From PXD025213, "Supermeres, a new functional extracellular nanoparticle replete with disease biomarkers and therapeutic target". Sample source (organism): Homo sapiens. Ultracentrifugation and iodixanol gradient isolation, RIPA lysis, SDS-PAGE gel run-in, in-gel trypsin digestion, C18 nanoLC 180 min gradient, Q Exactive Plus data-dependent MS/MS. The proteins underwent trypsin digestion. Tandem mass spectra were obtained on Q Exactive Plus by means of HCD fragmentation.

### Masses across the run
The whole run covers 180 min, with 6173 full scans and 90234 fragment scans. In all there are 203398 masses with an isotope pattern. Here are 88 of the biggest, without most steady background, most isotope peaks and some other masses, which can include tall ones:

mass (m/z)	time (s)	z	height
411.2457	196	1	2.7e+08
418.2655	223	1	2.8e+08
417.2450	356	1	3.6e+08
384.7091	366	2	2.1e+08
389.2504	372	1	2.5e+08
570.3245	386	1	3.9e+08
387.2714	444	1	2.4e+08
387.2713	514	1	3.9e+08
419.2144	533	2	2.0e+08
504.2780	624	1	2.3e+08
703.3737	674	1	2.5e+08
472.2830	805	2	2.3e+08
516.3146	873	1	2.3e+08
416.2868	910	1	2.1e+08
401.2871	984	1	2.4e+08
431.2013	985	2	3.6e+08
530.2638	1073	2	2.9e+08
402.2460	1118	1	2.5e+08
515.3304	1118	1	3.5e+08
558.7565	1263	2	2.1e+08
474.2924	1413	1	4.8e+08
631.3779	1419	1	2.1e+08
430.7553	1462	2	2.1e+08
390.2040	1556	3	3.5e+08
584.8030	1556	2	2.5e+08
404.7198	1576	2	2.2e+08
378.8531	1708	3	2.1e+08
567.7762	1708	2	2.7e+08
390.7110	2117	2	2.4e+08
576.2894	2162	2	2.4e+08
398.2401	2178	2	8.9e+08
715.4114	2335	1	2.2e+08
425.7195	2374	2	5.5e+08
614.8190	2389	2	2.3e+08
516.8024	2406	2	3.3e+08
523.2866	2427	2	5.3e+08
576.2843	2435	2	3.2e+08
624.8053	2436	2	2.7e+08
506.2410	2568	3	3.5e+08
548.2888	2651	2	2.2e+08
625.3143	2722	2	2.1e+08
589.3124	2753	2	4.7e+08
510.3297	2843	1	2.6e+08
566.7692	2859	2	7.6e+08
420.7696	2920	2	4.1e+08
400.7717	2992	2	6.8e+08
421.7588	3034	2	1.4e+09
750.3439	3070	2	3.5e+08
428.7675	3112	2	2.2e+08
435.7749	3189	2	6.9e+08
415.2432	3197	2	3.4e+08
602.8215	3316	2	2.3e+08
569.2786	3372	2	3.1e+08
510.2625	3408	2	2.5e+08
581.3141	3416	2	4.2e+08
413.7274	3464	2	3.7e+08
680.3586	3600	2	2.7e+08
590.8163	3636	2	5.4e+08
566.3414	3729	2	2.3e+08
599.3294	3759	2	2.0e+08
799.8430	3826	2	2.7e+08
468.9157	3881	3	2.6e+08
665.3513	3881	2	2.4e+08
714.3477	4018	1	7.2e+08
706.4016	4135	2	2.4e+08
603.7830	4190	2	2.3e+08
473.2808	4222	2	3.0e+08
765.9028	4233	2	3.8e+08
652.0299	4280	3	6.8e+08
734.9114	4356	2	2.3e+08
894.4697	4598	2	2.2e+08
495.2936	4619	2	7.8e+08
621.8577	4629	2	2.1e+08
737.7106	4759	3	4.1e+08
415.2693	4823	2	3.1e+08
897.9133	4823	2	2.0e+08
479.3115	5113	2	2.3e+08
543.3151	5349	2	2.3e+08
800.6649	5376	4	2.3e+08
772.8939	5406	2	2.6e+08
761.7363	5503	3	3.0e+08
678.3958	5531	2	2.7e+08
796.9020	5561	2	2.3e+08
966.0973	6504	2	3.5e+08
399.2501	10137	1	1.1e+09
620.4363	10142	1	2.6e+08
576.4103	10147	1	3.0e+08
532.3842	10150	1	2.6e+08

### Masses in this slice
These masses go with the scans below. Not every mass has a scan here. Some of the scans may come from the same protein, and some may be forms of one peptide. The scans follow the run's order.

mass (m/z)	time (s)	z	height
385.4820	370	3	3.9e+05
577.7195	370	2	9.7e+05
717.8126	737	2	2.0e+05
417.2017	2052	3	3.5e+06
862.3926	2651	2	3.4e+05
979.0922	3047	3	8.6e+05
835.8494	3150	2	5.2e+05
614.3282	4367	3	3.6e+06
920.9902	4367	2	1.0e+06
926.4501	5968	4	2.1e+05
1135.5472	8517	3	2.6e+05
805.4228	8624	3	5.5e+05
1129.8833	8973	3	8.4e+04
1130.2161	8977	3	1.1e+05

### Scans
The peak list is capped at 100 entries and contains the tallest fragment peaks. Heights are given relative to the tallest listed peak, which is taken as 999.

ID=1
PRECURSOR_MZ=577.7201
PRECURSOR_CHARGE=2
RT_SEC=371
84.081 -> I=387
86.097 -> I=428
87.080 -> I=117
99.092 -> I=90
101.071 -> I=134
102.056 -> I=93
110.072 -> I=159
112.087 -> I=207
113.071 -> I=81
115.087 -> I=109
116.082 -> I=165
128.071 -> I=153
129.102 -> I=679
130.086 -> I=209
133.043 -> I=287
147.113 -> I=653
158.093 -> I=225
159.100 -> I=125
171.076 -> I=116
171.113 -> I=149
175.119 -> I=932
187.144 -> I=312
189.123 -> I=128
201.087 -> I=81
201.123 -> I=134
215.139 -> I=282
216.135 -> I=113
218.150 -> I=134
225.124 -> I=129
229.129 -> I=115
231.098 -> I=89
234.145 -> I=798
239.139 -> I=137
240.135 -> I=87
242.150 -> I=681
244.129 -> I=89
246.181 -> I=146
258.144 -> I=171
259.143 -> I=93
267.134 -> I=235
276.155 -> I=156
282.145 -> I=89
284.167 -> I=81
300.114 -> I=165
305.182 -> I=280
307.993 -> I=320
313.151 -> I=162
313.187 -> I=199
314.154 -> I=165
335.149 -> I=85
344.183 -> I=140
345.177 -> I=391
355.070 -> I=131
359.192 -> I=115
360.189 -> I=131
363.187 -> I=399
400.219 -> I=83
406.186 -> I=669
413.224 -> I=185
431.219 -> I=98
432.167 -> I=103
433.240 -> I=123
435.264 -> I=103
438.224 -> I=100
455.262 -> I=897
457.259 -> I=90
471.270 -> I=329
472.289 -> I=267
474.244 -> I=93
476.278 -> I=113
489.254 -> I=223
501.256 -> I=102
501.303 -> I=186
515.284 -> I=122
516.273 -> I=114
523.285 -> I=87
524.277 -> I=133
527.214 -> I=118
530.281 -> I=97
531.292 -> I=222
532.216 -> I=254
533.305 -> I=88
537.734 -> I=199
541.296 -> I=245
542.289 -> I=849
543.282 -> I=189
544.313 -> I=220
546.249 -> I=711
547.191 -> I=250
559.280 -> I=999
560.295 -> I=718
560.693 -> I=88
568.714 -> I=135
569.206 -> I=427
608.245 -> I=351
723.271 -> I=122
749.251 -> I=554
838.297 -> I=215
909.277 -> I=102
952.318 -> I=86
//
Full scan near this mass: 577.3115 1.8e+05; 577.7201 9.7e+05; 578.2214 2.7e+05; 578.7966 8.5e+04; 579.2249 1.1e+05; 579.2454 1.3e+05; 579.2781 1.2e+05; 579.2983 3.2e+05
Identified fragments: 175.12 -> y1 +R, 406.19 -> y3 +C(cam)A, 608.25 -> y5 +SD, 723.27 -> y6 +D, 838.30 -> y7 +D, 432.17 -> b3 +C(cam)RD, 547.19 -> b4 +D, 749.25 -> b6 +SD, 909.28 -> b7 +C(cam), 158.09 -> y1-NH3, 229.13 -> y2-NH3, 300.11 -> b2-NH3, 133.04 -> a1, 568.71 -> p-H2O²⁺, 569.21 -> p-NH3²⁺, 112.09 -> imm(R-NH3)
Suggested sequence: C(cam)RDDSDC(cam)AR
Certainty: 0.99
Could also be: -
Source protein: Disintegrin and metalloproteinase domain-containing protein 10 (ADAM10, O14672)

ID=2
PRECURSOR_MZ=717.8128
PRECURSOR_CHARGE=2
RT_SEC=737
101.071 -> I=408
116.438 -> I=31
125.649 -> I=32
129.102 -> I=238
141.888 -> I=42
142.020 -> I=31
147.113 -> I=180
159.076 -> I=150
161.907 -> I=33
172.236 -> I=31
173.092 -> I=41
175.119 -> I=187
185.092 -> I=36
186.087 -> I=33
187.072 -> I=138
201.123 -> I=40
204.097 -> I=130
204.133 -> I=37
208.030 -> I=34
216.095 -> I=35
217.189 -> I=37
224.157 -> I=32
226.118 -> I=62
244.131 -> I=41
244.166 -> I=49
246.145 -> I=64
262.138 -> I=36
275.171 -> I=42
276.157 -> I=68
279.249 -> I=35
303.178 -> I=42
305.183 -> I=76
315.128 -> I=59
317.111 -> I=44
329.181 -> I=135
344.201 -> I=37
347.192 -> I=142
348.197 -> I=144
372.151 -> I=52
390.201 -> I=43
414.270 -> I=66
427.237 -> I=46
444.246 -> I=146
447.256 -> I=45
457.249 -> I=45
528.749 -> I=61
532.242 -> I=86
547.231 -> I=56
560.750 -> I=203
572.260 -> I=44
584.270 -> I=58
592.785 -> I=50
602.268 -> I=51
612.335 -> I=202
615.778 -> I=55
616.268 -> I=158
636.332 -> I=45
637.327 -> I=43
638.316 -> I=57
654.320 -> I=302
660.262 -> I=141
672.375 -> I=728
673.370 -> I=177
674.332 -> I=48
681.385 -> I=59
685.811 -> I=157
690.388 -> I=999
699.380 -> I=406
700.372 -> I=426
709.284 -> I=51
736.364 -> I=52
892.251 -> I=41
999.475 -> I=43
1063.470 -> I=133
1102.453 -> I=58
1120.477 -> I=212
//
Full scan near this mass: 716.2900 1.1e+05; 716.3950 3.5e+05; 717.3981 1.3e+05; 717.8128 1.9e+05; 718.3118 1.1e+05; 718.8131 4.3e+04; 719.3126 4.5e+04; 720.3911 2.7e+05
Identified fragments: 147.11 -> y1 +K, 276.16 -> y2 +E, 390.20 -> y3 +N, 736.36 -> y6 +AKM(ox), 1063.47 -> y9 +PDD, 532.24 -> y9²⁺, 1120.48 -> y10 +G, 560.75 -> y10²⁺, 187.07 -> b2 +DA, 315.13 -> b3 +Q, 372.15 -> b4 +G, 129.10 -> y1-H2O, 999.48 -> y9-CH4SO, 528.75 -> y10-CH4SO²⁺, 615.78 -> y11-H2O²⁺, 616.27 -> y11-NH3²⁺, 159.08 -> a2, 685.81 -> p-CH4SO²⁺, 101.07 -> imm(Q)
Suggested sequence: DAQGPDDAKM(ox)NEK
Certainty: 0.99
Could also be: -
Source protein: Sister chromatid cohesion protein PDS5 homolog B (PDS5B, Q9NTI5)

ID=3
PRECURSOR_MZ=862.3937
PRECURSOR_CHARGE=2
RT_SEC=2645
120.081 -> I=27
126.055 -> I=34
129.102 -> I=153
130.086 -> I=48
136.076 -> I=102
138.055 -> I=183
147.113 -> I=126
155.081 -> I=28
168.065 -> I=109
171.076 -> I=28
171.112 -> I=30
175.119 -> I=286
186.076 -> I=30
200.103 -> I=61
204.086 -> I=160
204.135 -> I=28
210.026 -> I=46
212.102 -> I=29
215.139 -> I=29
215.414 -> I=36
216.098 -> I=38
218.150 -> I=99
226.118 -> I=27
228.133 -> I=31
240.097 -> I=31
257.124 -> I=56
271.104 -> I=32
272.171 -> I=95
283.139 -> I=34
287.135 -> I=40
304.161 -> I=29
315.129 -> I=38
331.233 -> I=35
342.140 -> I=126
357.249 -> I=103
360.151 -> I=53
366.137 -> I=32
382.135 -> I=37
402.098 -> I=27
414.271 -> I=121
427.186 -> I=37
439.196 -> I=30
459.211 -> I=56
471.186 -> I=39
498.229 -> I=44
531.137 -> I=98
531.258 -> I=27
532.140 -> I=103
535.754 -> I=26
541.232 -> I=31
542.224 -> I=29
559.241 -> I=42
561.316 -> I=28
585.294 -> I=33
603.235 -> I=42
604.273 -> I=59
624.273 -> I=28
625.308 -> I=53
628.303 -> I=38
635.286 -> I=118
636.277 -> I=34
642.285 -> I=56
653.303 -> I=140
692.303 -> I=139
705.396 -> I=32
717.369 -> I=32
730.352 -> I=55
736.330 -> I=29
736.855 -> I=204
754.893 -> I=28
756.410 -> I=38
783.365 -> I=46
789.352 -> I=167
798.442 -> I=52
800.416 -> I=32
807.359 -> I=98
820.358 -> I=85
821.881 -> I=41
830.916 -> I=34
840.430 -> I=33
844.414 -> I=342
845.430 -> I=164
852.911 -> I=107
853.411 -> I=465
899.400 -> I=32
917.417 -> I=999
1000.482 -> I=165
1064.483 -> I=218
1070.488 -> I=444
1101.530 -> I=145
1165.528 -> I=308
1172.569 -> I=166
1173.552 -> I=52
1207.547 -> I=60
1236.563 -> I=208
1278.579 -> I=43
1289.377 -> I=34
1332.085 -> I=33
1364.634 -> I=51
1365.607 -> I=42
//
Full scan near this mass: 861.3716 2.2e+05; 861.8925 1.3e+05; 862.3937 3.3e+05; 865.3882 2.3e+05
Identified fragments: 175.12 -> y1 +R, 304.16 -> y2 +E, 635.29 -> y5 +PSM(ox), 692.30 -> y6 +G, 820.36 -> y7 +Q, 917.42 -> y8 +P, 459.21 -> y8²⁺, 1064.48 -> y9 +F, 1165.53 -> y10 +T, 1236.56 -> y11 +A, 1364.63 -> y12 +Q, 360.15 -> b5, 559.24 -> b7 +QA, 807.36 -> b9 +TF, 287.14 -> y2-NH3, 628.30 -> y6-CH4SO, 853.41 -> y8-CH4SO, 899.40 -> y8-H2O, 1000.48 -> y9-CH4SO, 1101.53 -> y10-CH4SO, 1172.57 -> y11-CH4SO, 271.10 -> b4-H2O, 342.14 -> b5-H2O, 471.19 -> b6-NH3, 541.23 -> b7-H2O, 542.22 -> b7-NH3, 642.29 -> b8-H2O, 789.35 -> b9-H2O, 216.10 -> int SGA, 257.12 -> int GAQ, 283.14 -> int PQG, 120.08 -> imm(F)
Suggested sequence: GSSGAQATFPQGPSM(ox)ER
Certainty: 0.99
Could also be: -
Source protein: Kunitz-type protease inhibitor 1 (SPINT1, O43278)

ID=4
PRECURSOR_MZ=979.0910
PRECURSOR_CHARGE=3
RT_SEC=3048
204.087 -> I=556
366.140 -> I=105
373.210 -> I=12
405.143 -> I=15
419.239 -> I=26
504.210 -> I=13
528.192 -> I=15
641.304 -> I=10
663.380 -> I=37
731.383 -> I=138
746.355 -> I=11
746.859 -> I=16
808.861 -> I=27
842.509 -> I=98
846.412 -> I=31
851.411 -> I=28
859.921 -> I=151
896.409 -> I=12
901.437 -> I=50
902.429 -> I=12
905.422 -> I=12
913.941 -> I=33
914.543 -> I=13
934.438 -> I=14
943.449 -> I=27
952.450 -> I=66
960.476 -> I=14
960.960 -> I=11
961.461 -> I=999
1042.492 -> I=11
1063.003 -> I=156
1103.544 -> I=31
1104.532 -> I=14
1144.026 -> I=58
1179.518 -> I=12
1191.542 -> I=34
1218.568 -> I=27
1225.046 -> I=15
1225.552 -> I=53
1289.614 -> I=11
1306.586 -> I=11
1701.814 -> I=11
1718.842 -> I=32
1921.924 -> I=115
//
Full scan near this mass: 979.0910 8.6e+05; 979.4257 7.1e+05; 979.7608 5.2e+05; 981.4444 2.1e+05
Identified fragments: 419.24 -> y3 +PFR, 731.38 -> y6 +PTN, 846.41 -> y7 +D, 1103.54 -> y9 +EK, 1218.57 -> y10 +D, 1289.61 -> y11 +A, 746.36 -> y13²⁺ +TT, 204.09 -> HexNAc oxonium, 366.14 -> HexHexNAc oxonium, 528.19 -> Hex2HexNAc oxonium, 641.30 -> Y1³⁺, 859.92 -> Y0²⁺, 961.46 -> Y1²⁺, 1063.00 -> Y2²⁺, 1144.03 -> Y3²⁺, 1225.05 -> Y4²⁺, 1718.84 -> Y0, 1921.92 -> Y1, 746.86 -> y13²⁺ isotope
Suggested sequence: IN(HexNAc2Hex5)TTADEKDPTNPFR
Certainty: 0.90
Could also be: -
Source protein: Disintegrin and metalloproteinase domain-containing protein 10 (ADAM10, O14672)

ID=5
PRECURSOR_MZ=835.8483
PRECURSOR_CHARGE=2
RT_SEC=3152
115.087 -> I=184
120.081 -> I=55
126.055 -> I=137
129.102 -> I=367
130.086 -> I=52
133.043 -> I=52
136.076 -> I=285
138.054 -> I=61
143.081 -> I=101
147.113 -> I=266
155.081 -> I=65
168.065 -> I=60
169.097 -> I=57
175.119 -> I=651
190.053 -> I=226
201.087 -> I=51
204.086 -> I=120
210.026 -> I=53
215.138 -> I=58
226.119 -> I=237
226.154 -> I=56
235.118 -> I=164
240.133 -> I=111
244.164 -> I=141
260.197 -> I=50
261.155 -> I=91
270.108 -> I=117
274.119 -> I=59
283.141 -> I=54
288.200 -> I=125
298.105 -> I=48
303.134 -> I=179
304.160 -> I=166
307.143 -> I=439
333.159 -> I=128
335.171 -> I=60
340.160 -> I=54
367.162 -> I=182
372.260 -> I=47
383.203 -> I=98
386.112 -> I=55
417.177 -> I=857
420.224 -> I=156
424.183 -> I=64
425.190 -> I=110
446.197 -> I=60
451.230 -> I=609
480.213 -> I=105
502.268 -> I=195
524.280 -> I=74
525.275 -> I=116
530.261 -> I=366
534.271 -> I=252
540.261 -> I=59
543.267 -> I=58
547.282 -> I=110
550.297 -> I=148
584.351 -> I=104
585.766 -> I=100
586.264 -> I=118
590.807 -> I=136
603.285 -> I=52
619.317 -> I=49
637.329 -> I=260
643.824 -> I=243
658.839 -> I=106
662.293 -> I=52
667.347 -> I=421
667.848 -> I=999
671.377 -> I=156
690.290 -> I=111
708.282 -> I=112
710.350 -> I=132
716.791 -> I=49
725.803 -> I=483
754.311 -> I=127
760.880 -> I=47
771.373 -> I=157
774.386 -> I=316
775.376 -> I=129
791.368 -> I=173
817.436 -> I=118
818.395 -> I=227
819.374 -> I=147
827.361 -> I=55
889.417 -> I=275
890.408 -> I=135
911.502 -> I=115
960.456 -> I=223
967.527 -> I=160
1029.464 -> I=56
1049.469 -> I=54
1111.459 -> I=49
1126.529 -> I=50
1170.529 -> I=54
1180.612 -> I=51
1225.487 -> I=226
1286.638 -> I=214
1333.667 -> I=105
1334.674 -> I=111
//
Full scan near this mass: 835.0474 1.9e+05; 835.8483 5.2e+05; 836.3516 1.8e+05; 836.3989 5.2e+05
Identified fragments: 175.12 -> y1 +R, 304.16 -> y2 +E, 451.23 -> y3 +F, 550.30 -> y4 +V, 637.33 -> y5 +S, 774.39 -> y6 +H, 889.42 -> y7 +D, 960.46 -> y8 +A, 1111.46 -> y9 +C(triox), 1225.49 -> y11 +GG, 725.80 -> y13²⁺ +PQ, 754.31 -> y14²⁺ +G, 446.20 -> b4, 619.32 -> y5-H2O, 716.79 -> y13-H2O²⁺, 283.14 -> int GPQ, 340.16 -> int GPQG, 120.08 -> imm(F), 136.08 -> imm(Y)
Suggested sequence: YGPQGGC(triox)ADHSVFER
Certainty: 0.90
Could also be: -
Source protein: Disintegrin and metalloproteinase domain-containing protein 10 (ADAM10, O14672)

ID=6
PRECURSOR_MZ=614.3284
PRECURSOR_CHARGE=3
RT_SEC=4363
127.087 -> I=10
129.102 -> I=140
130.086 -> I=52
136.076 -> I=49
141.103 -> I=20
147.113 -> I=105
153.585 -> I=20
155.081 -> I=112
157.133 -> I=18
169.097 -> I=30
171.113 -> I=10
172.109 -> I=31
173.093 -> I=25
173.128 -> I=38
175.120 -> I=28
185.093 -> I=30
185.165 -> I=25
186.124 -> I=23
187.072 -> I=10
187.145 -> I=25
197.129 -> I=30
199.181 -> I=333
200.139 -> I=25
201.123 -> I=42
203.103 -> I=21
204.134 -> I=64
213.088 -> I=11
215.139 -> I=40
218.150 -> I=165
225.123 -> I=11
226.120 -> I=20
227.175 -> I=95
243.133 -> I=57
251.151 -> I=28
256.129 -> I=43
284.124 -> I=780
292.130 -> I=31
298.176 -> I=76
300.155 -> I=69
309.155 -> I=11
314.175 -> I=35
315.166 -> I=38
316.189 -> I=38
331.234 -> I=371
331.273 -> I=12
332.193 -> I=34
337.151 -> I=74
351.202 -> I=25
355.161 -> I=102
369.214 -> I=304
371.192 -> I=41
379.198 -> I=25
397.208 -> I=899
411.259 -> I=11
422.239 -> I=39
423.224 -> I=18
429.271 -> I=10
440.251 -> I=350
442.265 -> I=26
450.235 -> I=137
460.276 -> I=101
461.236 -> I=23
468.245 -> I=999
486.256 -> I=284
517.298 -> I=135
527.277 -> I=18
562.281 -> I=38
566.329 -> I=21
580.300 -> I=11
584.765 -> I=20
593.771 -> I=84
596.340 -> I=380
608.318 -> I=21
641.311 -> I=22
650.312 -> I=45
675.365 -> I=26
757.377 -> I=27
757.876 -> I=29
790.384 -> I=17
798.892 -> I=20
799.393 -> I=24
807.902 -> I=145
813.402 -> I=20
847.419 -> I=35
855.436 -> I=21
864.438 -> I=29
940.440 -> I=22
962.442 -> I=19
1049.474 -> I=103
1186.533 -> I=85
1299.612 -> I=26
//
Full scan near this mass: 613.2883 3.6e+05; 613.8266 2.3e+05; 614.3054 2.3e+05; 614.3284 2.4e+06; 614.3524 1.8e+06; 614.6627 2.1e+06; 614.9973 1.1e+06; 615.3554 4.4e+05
Identified fragments: 147.11 -> y1 +K, 204.13 -> y2 +G, 332.19 -> y3 +Q, 461.24 -> y4 +E, 562.28 -> y5 +T, 675.37 -> y6 +L, 847.42 -> y8 +GD, 962.44 -> y9 +D, 1049.47 -> y10 +S, 1186.53 -> y11 +H, 593.77 -> y11²⁺, 1299.61 -> y12 +L, 650.31 -> y12²⁺, 757.38 -> y14²⁺ +TI, 807.90 -> y15²⁺ +T, 864.44 -> y16²⁺ +L, 227.18 -> b2 +LL, 429.27 -> b4 +TT, 129.10 -> y1-H2O, 130.09 -> y1-NH3, 186.12 -> y2-H2O, 315.17 -> y3-NH3, 584.77 -> y11-H2O²⁺, 641.31 -> y12-H2O²⁺, 798.89 -> y15-H2O²⁺, 799.39 -> y15-NH3²⁺, 855.44 -> y16-H2O²⁺, 411.26 -> b4-H2O, 199.18 -> a2, 608.32 -> p-H2O³⁺, 757.88 -> y14²⁺ isotope
Suggested sequence: LLTTILHSDGDLTEQGK
Certainty: 0.99
Could also be: -
Source protein: Sister chromatid cohesion protein PDS5 homolog B (PDS5B, Q9NTI5)

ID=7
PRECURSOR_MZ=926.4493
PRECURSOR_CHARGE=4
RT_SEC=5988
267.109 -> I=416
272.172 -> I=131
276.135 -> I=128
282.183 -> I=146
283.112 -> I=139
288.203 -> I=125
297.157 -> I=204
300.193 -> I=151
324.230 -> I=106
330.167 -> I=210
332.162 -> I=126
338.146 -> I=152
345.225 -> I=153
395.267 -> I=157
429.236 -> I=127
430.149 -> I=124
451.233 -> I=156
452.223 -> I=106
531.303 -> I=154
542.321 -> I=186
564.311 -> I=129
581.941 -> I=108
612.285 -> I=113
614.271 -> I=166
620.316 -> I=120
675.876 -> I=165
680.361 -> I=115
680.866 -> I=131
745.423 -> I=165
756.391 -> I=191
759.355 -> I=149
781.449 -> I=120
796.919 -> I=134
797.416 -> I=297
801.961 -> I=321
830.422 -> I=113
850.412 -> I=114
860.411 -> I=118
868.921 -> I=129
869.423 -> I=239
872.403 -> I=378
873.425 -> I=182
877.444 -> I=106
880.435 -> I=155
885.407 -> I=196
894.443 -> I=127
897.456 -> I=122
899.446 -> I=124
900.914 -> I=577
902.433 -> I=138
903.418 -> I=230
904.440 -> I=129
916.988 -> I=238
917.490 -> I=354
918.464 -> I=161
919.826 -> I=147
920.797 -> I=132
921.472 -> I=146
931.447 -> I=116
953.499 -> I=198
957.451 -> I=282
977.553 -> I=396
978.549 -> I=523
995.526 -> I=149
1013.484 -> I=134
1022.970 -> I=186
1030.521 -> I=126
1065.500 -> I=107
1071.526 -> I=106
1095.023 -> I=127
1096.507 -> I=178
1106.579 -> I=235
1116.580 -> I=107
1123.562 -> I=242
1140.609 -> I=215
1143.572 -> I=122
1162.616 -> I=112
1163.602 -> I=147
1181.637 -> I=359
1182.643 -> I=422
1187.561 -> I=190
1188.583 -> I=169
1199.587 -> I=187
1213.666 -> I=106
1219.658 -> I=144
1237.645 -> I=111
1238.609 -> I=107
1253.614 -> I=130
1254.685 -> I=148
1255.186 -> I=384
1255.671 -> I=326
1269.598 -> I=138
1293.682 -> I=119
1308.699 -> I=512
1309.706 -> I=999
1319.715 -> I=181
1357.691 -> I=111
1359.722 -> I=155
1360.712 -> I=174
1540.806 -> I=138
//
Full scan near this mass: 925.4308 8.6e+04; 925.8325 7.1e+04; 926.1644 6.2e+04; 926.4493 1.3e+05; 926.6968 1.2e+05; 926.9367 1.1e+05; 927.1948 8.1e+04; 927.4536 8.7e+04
Identified fragments: 345.23 -> y3 +VAR, 531.30 -> y4 +W, 781.45 -> y6 +HL, 953.50 -> y8 +GD, 1187.56 -> y10 +SM(ox), 1357.69 -> y12 +GI, 872.40 -> y15²⁺ +PC(cam)E, 581.94 -> y15³⁺, 900.91 -> y16²⁺ +G, 957.45 -> y17²⁺ +I, 1095.02 -> y19²⁺ +FQ, 756.39 -> b8, 903.42 -> b9 +M(ox), 1071.53 -> b11 +PA, 1199.59 -> b12 +Q, 1123.56 -> y10-CH4SO, 868.92 -> y16-CH4SO²⁺, 885.41 -> b9-H2O, 869.42 -> y16-CH4SO²⁺ isotope
Suggested sequence: IAGTNAEVM(ox)PAQWEFQIGPC(cam)EGISM(ox)GDHLWVAR
Certainty: 0.90
Could also be: -
Source protein: Glutamine synthetase (GLUL, P15104)

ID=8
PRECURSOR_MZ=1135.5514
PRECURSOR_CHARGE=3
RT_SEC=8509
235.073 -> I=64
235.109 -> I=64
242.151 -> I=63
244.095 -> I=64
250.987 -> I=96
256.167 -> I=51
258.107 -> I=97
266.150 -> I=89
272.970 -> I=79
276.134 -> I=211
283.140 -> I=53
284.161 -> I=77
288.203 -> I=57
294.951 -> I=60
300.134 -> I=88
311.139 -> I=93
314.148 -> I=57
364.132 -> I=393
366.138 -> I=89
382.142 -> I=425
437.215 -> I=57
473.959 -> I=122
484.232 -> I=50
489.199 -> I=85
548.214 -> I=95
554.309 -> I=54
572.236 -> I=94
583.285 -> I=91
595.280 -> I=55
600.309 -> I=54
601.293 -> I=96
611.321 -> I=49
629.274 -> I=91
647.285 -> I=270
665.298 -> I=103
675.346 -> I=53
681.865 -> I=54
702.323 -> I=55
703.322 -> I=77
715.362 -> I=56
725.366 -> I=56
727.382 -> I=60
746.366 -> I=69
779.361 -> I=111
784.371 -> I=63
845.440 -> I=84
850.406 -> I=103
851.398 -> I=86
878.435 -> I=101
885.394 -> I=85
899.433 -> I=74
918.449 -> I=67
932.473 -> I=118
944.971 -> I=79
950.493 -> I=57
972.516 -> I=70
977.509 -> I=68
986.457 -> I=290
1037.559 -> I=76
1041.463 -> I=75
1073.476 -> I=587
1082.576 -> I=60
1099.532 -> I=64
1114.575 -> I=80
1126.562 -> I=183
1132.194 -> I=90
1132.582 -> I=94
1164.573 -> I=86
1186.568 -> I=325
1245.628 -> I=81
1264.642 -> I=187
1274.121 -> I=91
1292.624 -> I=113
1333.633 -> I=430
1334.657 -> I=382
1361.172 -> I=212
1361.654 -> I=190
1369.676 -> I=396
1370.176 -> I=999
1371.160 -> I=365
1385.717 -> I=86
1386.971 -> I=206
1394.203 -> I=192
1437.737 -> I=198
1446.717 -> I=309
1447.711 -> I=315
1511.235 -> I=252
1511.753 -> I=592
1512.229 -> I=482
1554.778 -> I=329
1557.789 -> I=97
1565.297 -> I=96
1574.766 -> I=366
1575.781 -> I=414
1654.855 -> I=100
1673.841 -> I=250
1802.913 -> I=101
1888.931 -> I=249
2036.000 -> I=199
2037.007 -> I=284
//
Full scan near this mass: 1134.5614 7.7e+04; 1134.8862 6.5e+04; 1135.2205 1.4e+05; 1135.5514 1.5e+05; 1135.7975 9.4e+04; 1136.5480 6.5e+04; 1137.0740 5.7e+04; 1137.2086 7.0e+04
Identified fragments: 288.20 -> y2 +IR, 554.31 -> y4 +EH, 611.32 -> y5 +G, 725.37 -> y6 +N, 885.39 -> y7 +C(cam), 986.46 -> y8 +T, 1073.48 -> y9 +S, 1186.57 -> y10 +I, 1333.63 -> y11 +F, 1446.72 -> y12 +L, 1574.77 -> y13 +Q, 1673.84 -> y14 +V, 1888.93 -> y16 +SQ, 944.97 -> y16²⁺, 2036.00 -> y17 +F, 1369.68 -> y23²⁺, 1511.24 -> y26²⁺ +PSV, 235.11 -> b2 +FS, 382.14 -> b3 +M(ox), 665.30 -> b6 +PSV, 715.36 -> y12-NH3²⁺, 1361.17 -> y23-NH3²⁺, 1575.78 -> y27-H2O²⁺, 364.13 -> b3-H2O, 548.21 -> b5-H2O, 647.29 -> b6-H2O, 266.15 -> int PSV-H2O, 284.16 -> int PSV, 437.22 -> int GEHI, 489.20 -> int PDFE, 1370.18 -> y23²⁺ isotope, 1447.71 -> y12 isotope, 2037.01 -> y17 isotope
Suggested sequence: FSM(ox)PSVPDFETLFSQVQLFISTC(cam)NGEHIR isolated at M+2
Certainty: 0.99
Could also be: -
Source protein: COP9 signalosome complex subunit 3 (COPS3, Q9UNS2)

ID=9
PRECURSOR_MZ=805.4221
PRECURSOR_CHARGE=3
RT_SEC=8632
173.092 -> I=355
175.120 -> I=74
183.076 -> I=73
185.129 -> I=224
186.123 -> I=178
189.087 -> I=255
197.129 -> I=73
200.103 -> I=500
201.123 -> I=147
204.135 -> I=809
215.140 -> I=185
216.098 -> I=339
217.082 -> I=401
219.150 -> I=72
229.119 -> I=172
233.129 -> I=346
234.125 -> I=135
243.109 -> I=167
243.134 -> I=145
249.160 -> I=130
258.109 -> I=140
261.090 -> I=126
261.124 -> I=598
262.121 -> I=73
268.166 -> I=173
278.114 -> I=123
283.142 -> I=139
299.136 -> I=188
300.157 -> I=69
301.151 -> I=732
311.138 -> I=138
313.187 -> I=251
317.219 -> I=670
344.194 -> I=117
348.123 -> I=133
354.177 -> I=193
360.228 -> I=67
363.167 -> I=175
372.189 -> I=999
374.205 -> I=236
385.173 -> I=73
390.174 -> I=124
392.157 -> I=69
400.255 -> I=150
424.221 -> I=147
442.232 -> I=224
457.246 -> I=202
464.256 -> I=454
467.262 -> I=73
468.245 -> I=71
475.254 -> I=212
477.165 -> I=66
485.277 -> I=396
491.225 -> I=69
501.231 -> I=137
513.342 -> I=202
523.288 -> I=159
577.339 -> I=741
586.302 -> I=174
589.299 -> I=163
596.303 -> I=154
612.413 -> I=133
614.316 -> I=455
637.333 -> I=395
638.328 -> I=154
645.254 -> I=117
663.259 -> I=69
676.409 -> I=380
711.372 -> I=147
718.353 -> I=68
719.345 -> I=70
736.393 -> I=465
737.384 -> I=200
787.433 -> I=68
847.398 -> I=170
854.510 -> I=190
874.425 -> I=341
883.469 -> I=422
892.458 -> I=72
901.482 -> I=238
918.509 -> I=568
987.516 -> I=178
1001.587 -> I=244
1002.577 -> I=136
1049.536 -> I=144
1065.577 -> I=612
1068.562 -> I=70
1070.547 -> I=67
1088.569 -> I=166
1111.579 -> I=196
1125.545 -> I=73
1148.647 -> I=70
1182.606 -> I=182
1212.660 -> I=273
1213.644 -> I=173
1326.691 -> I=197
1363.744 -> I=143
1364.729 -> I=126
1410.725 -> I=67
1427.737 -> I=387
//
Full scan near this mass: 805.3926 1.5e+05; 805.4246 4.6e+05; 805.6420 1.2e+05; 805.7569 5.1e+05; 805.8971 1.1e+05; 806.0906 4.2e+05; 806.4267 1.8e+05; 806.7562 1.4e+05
Identified fragments: 204.14 -> y2 +GK, 317.22 -> y3 +L, 464.26 -> y4 +M(ox), 577.34 -> y5 +L, 676.41 -> y6 +V, 918.51 -> y8 +NQ, 1065.58 -> y9 +F, 1326.69 -> y11 +NF, 1427.74 -> y12 +T, 173.09 -> b2 +TA, 301.15 -> b3 +Q, 372.19 -> b4 +A, 485.28 -> b5 +I, 614.32 -> b6 +E, 711.37 -> b7 +P, 874.43 -> b8 +Y, 987.52 -> b9 +I, 1088.57 -> b10 +T, 186.12 -> y2-H2O, 400.26 -> y4-CH4SO, 513.34 -> y5-CH4SO, 612.41 -> y6-CH4SO, 787.43 -> y7-NH3, 854.51 -> y8-CH4SO, 901.48 -> y8-NH3, 1148.65 -> y10-CH4SO, 1363.74 -> y12-CH4SO, 892.46 -> y15-NH3²⁺, 283.14 -> b3-H2O, 354.18 -> b4-H2O, 467.26 -> b5-H2O, 468.25 -> b5-NH3, 596.30 -> b6-H2O, 1070.55 -> b10-H2O, 344.19 -> a4, 185.13 -> int AI, 197.13 -> int IT-H2O, 200.10 -> int AQ, 215.14 -> int IT, 216.10 -> int TN, 233.13 -> int PY-CO, 234.13 -> int NF-CO, 243.11 -> int NQ, 243.13 -> int IE, 261.12 -> int PY, 262.12 -> int NF, 313.19 -> int QAI, 363.17 -> int TNF, 442.23 -> int QAIE, 475.25 -> int PYIT, 589.30 -> int PYITN
Suggested sequence: TAQAIEPYITNFFNQVLM(ox)LGK
Certainty: 0.99
Could also be: -
Source protein: Sister chromatid cohesion protein PDS5 homolog B (PDS5B, Q9NTI5)

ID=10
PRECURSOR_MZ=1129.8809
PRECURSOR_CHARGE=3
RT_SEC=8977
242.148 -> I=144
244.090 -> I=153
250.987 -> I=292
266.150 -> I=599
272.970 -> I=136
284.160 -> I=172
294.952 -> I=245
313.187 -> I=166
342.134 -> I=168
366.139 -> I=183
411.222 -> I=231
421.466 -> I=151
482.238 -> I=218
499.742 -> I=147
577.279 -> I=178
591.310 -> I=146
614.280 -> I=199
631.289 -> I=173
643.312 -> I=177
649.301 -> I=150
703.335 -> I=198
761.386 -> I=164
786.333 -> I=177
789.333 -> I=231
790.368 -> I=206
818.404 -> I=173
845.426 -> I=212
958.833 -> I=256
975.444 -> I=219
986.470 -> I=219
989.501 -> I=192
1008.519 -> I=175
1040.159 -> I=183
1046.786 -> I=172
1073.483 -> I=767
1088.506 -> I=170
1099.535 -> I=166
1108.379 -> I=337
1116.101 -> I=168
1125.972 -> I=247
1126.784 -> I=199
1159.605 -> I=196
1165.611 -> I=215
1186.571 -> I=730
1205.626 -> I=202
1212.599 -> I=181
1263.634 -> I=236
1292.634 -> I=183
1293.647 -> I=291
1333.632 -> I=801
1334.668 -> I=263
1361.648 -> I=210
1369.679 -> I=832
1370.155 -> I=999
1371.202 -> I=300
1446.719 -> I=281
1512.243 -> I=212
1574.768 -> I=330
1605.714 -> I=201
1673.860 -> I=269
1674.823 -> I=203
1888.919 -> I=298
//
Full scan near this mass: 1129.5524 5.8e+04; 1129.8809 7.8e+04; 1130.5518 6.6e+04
Identified fragments: 1073.48 -> y9, 1186.57 -> y10 +I, 1333.63 -> y11 +F, 1446.72 -> y12 +L, 1574.77 -> y13 +Q, 1673.86 -> y14 +V, 1888.92 -> y16 +SQ, 1263.63 -> y21²⁺, 1369.68 -> y23²⁺ +PD, 649.30 -> b6, 631.29 -> b6-H2O, 266.15 -> int PSV-H2O, 284.16 -> int PSV, 643.31 -> int PSVPDF, 703.34 -> int PDFETL
Suggested sequence: FSMPSVPDFETLFSQVQLFISTC(cam)NGEHIR isolated at M+1
Certainty: 0.90
Could also be: -
Source protein: COP9 signalosome complex subunit 3 (COPS3, Q9UNS2)

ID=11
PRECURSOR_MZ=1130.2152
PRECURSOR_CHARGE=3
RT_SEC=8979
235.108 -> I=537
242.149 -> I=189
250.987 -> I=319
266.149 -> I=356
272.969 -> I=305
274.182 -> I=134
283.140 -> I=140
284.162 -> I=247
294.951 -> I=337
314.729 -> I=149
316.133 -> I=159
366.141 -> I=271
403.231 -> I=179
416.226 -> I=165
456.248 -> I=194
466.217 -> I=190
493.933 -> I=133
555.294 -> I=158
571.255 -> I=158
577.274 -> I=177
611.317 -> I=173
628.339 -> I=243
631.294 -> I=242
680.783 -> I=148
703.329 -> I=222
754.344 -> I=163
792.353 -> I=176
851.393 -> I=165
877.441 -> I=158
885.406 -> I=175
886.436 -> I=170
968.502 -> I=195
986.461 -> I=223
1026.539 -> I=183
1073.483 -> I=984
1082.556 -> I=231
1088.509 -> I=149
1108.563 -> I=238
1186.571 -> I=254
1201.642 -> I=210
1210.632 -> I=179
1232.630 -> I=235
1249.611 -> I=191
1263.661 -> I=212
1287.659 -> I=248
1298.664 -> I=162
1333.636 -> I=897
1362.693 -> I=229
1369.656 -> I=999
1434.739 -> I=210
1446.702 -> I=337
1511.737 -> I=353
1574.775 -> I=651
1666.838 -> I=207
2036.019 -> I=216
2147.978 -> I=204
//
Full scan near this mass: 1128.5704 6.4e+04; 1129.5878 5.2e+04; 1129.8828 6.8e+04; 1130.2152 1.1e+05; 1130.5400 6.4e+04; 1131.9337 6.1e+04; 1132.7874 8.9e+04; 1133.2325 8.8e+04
Identified fragments: 611.32 -> y5, 885.41 -> y7 +C(cam)N, 986.46 -> y8 +T, 1073.48 -> y9 +S, 1186.57 -> y10 +I, 1333.64 -> y11 +F, 1446.70 -> y12 +L, 1574.78 -> y13 +Q, 2036.02 -> y17, 1369.66 -> y23²⁺, 235.11 -> b2 +FS, 631.29 -> b6-H2O, 266.15 -> int PSV-H2O, 284.16 -> int PSV, 316.13 -> int SMP, 703.33 -> int PDFETL
Suggested sequence: FSMPSVPDFETLFSQVQLFISTC(cam)NGEHIR isolated at M+2
Certainty: 0.85
Could also be: -
Source protein: COP9 signalosome complex subunit 3 (COPS3, Q9UNS2)

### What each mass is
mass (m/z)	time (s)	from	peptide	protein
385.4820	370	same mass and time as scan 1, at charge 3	C(cam)RDDSDC(cam)AR	ADAM10
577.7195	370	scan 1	C(cam)RDDSDC(cam)AR	ADAM10
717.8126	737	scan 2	DAQGPDDAKM(ox)NEK	PDS5B
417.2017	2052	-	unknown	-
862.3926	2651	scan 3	GSSGAQATFPQGPSM(ox)ER	SPINT1
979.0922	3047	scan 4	IN(HexNAc2Hex5)TTADEKDPTNPFR	ADAM10
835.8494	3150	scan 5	YGPQGGC(triox)ADHSVFER	ADAM10
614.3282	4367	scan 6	LLTTILHSDGDLTEQGK	PDS5B
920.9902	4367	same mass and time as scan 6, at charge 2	LLTTILHSDGDLTEQGK	PDS5B
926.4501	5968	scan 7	IAGTNAEVM(ox)PAQWEFQIGPC(cam)EGISM(ox)GDHLWVAR	GLUL
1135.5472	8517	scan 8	FSM(ox)PSVPDFETLFSQVQLFISTC(cam)NGEHIR isolated at M+2	COPS3
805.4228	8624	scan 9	TAQAIEPYITNFFNQVLM(ox)LGK	PDS5B
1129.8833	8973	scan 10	FSMPSVPDFETLFSQVQLFISTC(cam)NGEHIR isolated at M+1	COPS3
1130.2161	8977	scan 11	FSMPSVPDFETLFSQVQLFISTC(cam)NGEHIR isolated at M+2	COPS3

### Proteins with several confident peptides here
- Scans 1, 4 and 5: 3 peptides of Disintegrin and metalloproteinase domain-containing protein 10 (ADAM10, O14672). These scans cover residues 167-181, 277-291 and 524-532 of its 748 residues.
- Scans 2, 6 and 9: 3 peptides of Sister chromatid cohesion protein PDS5 homolog B (PDS5B, Q9NTI5). These scans cover residues 225-245, 853-869 and 1052-1064 of its 1447 residues.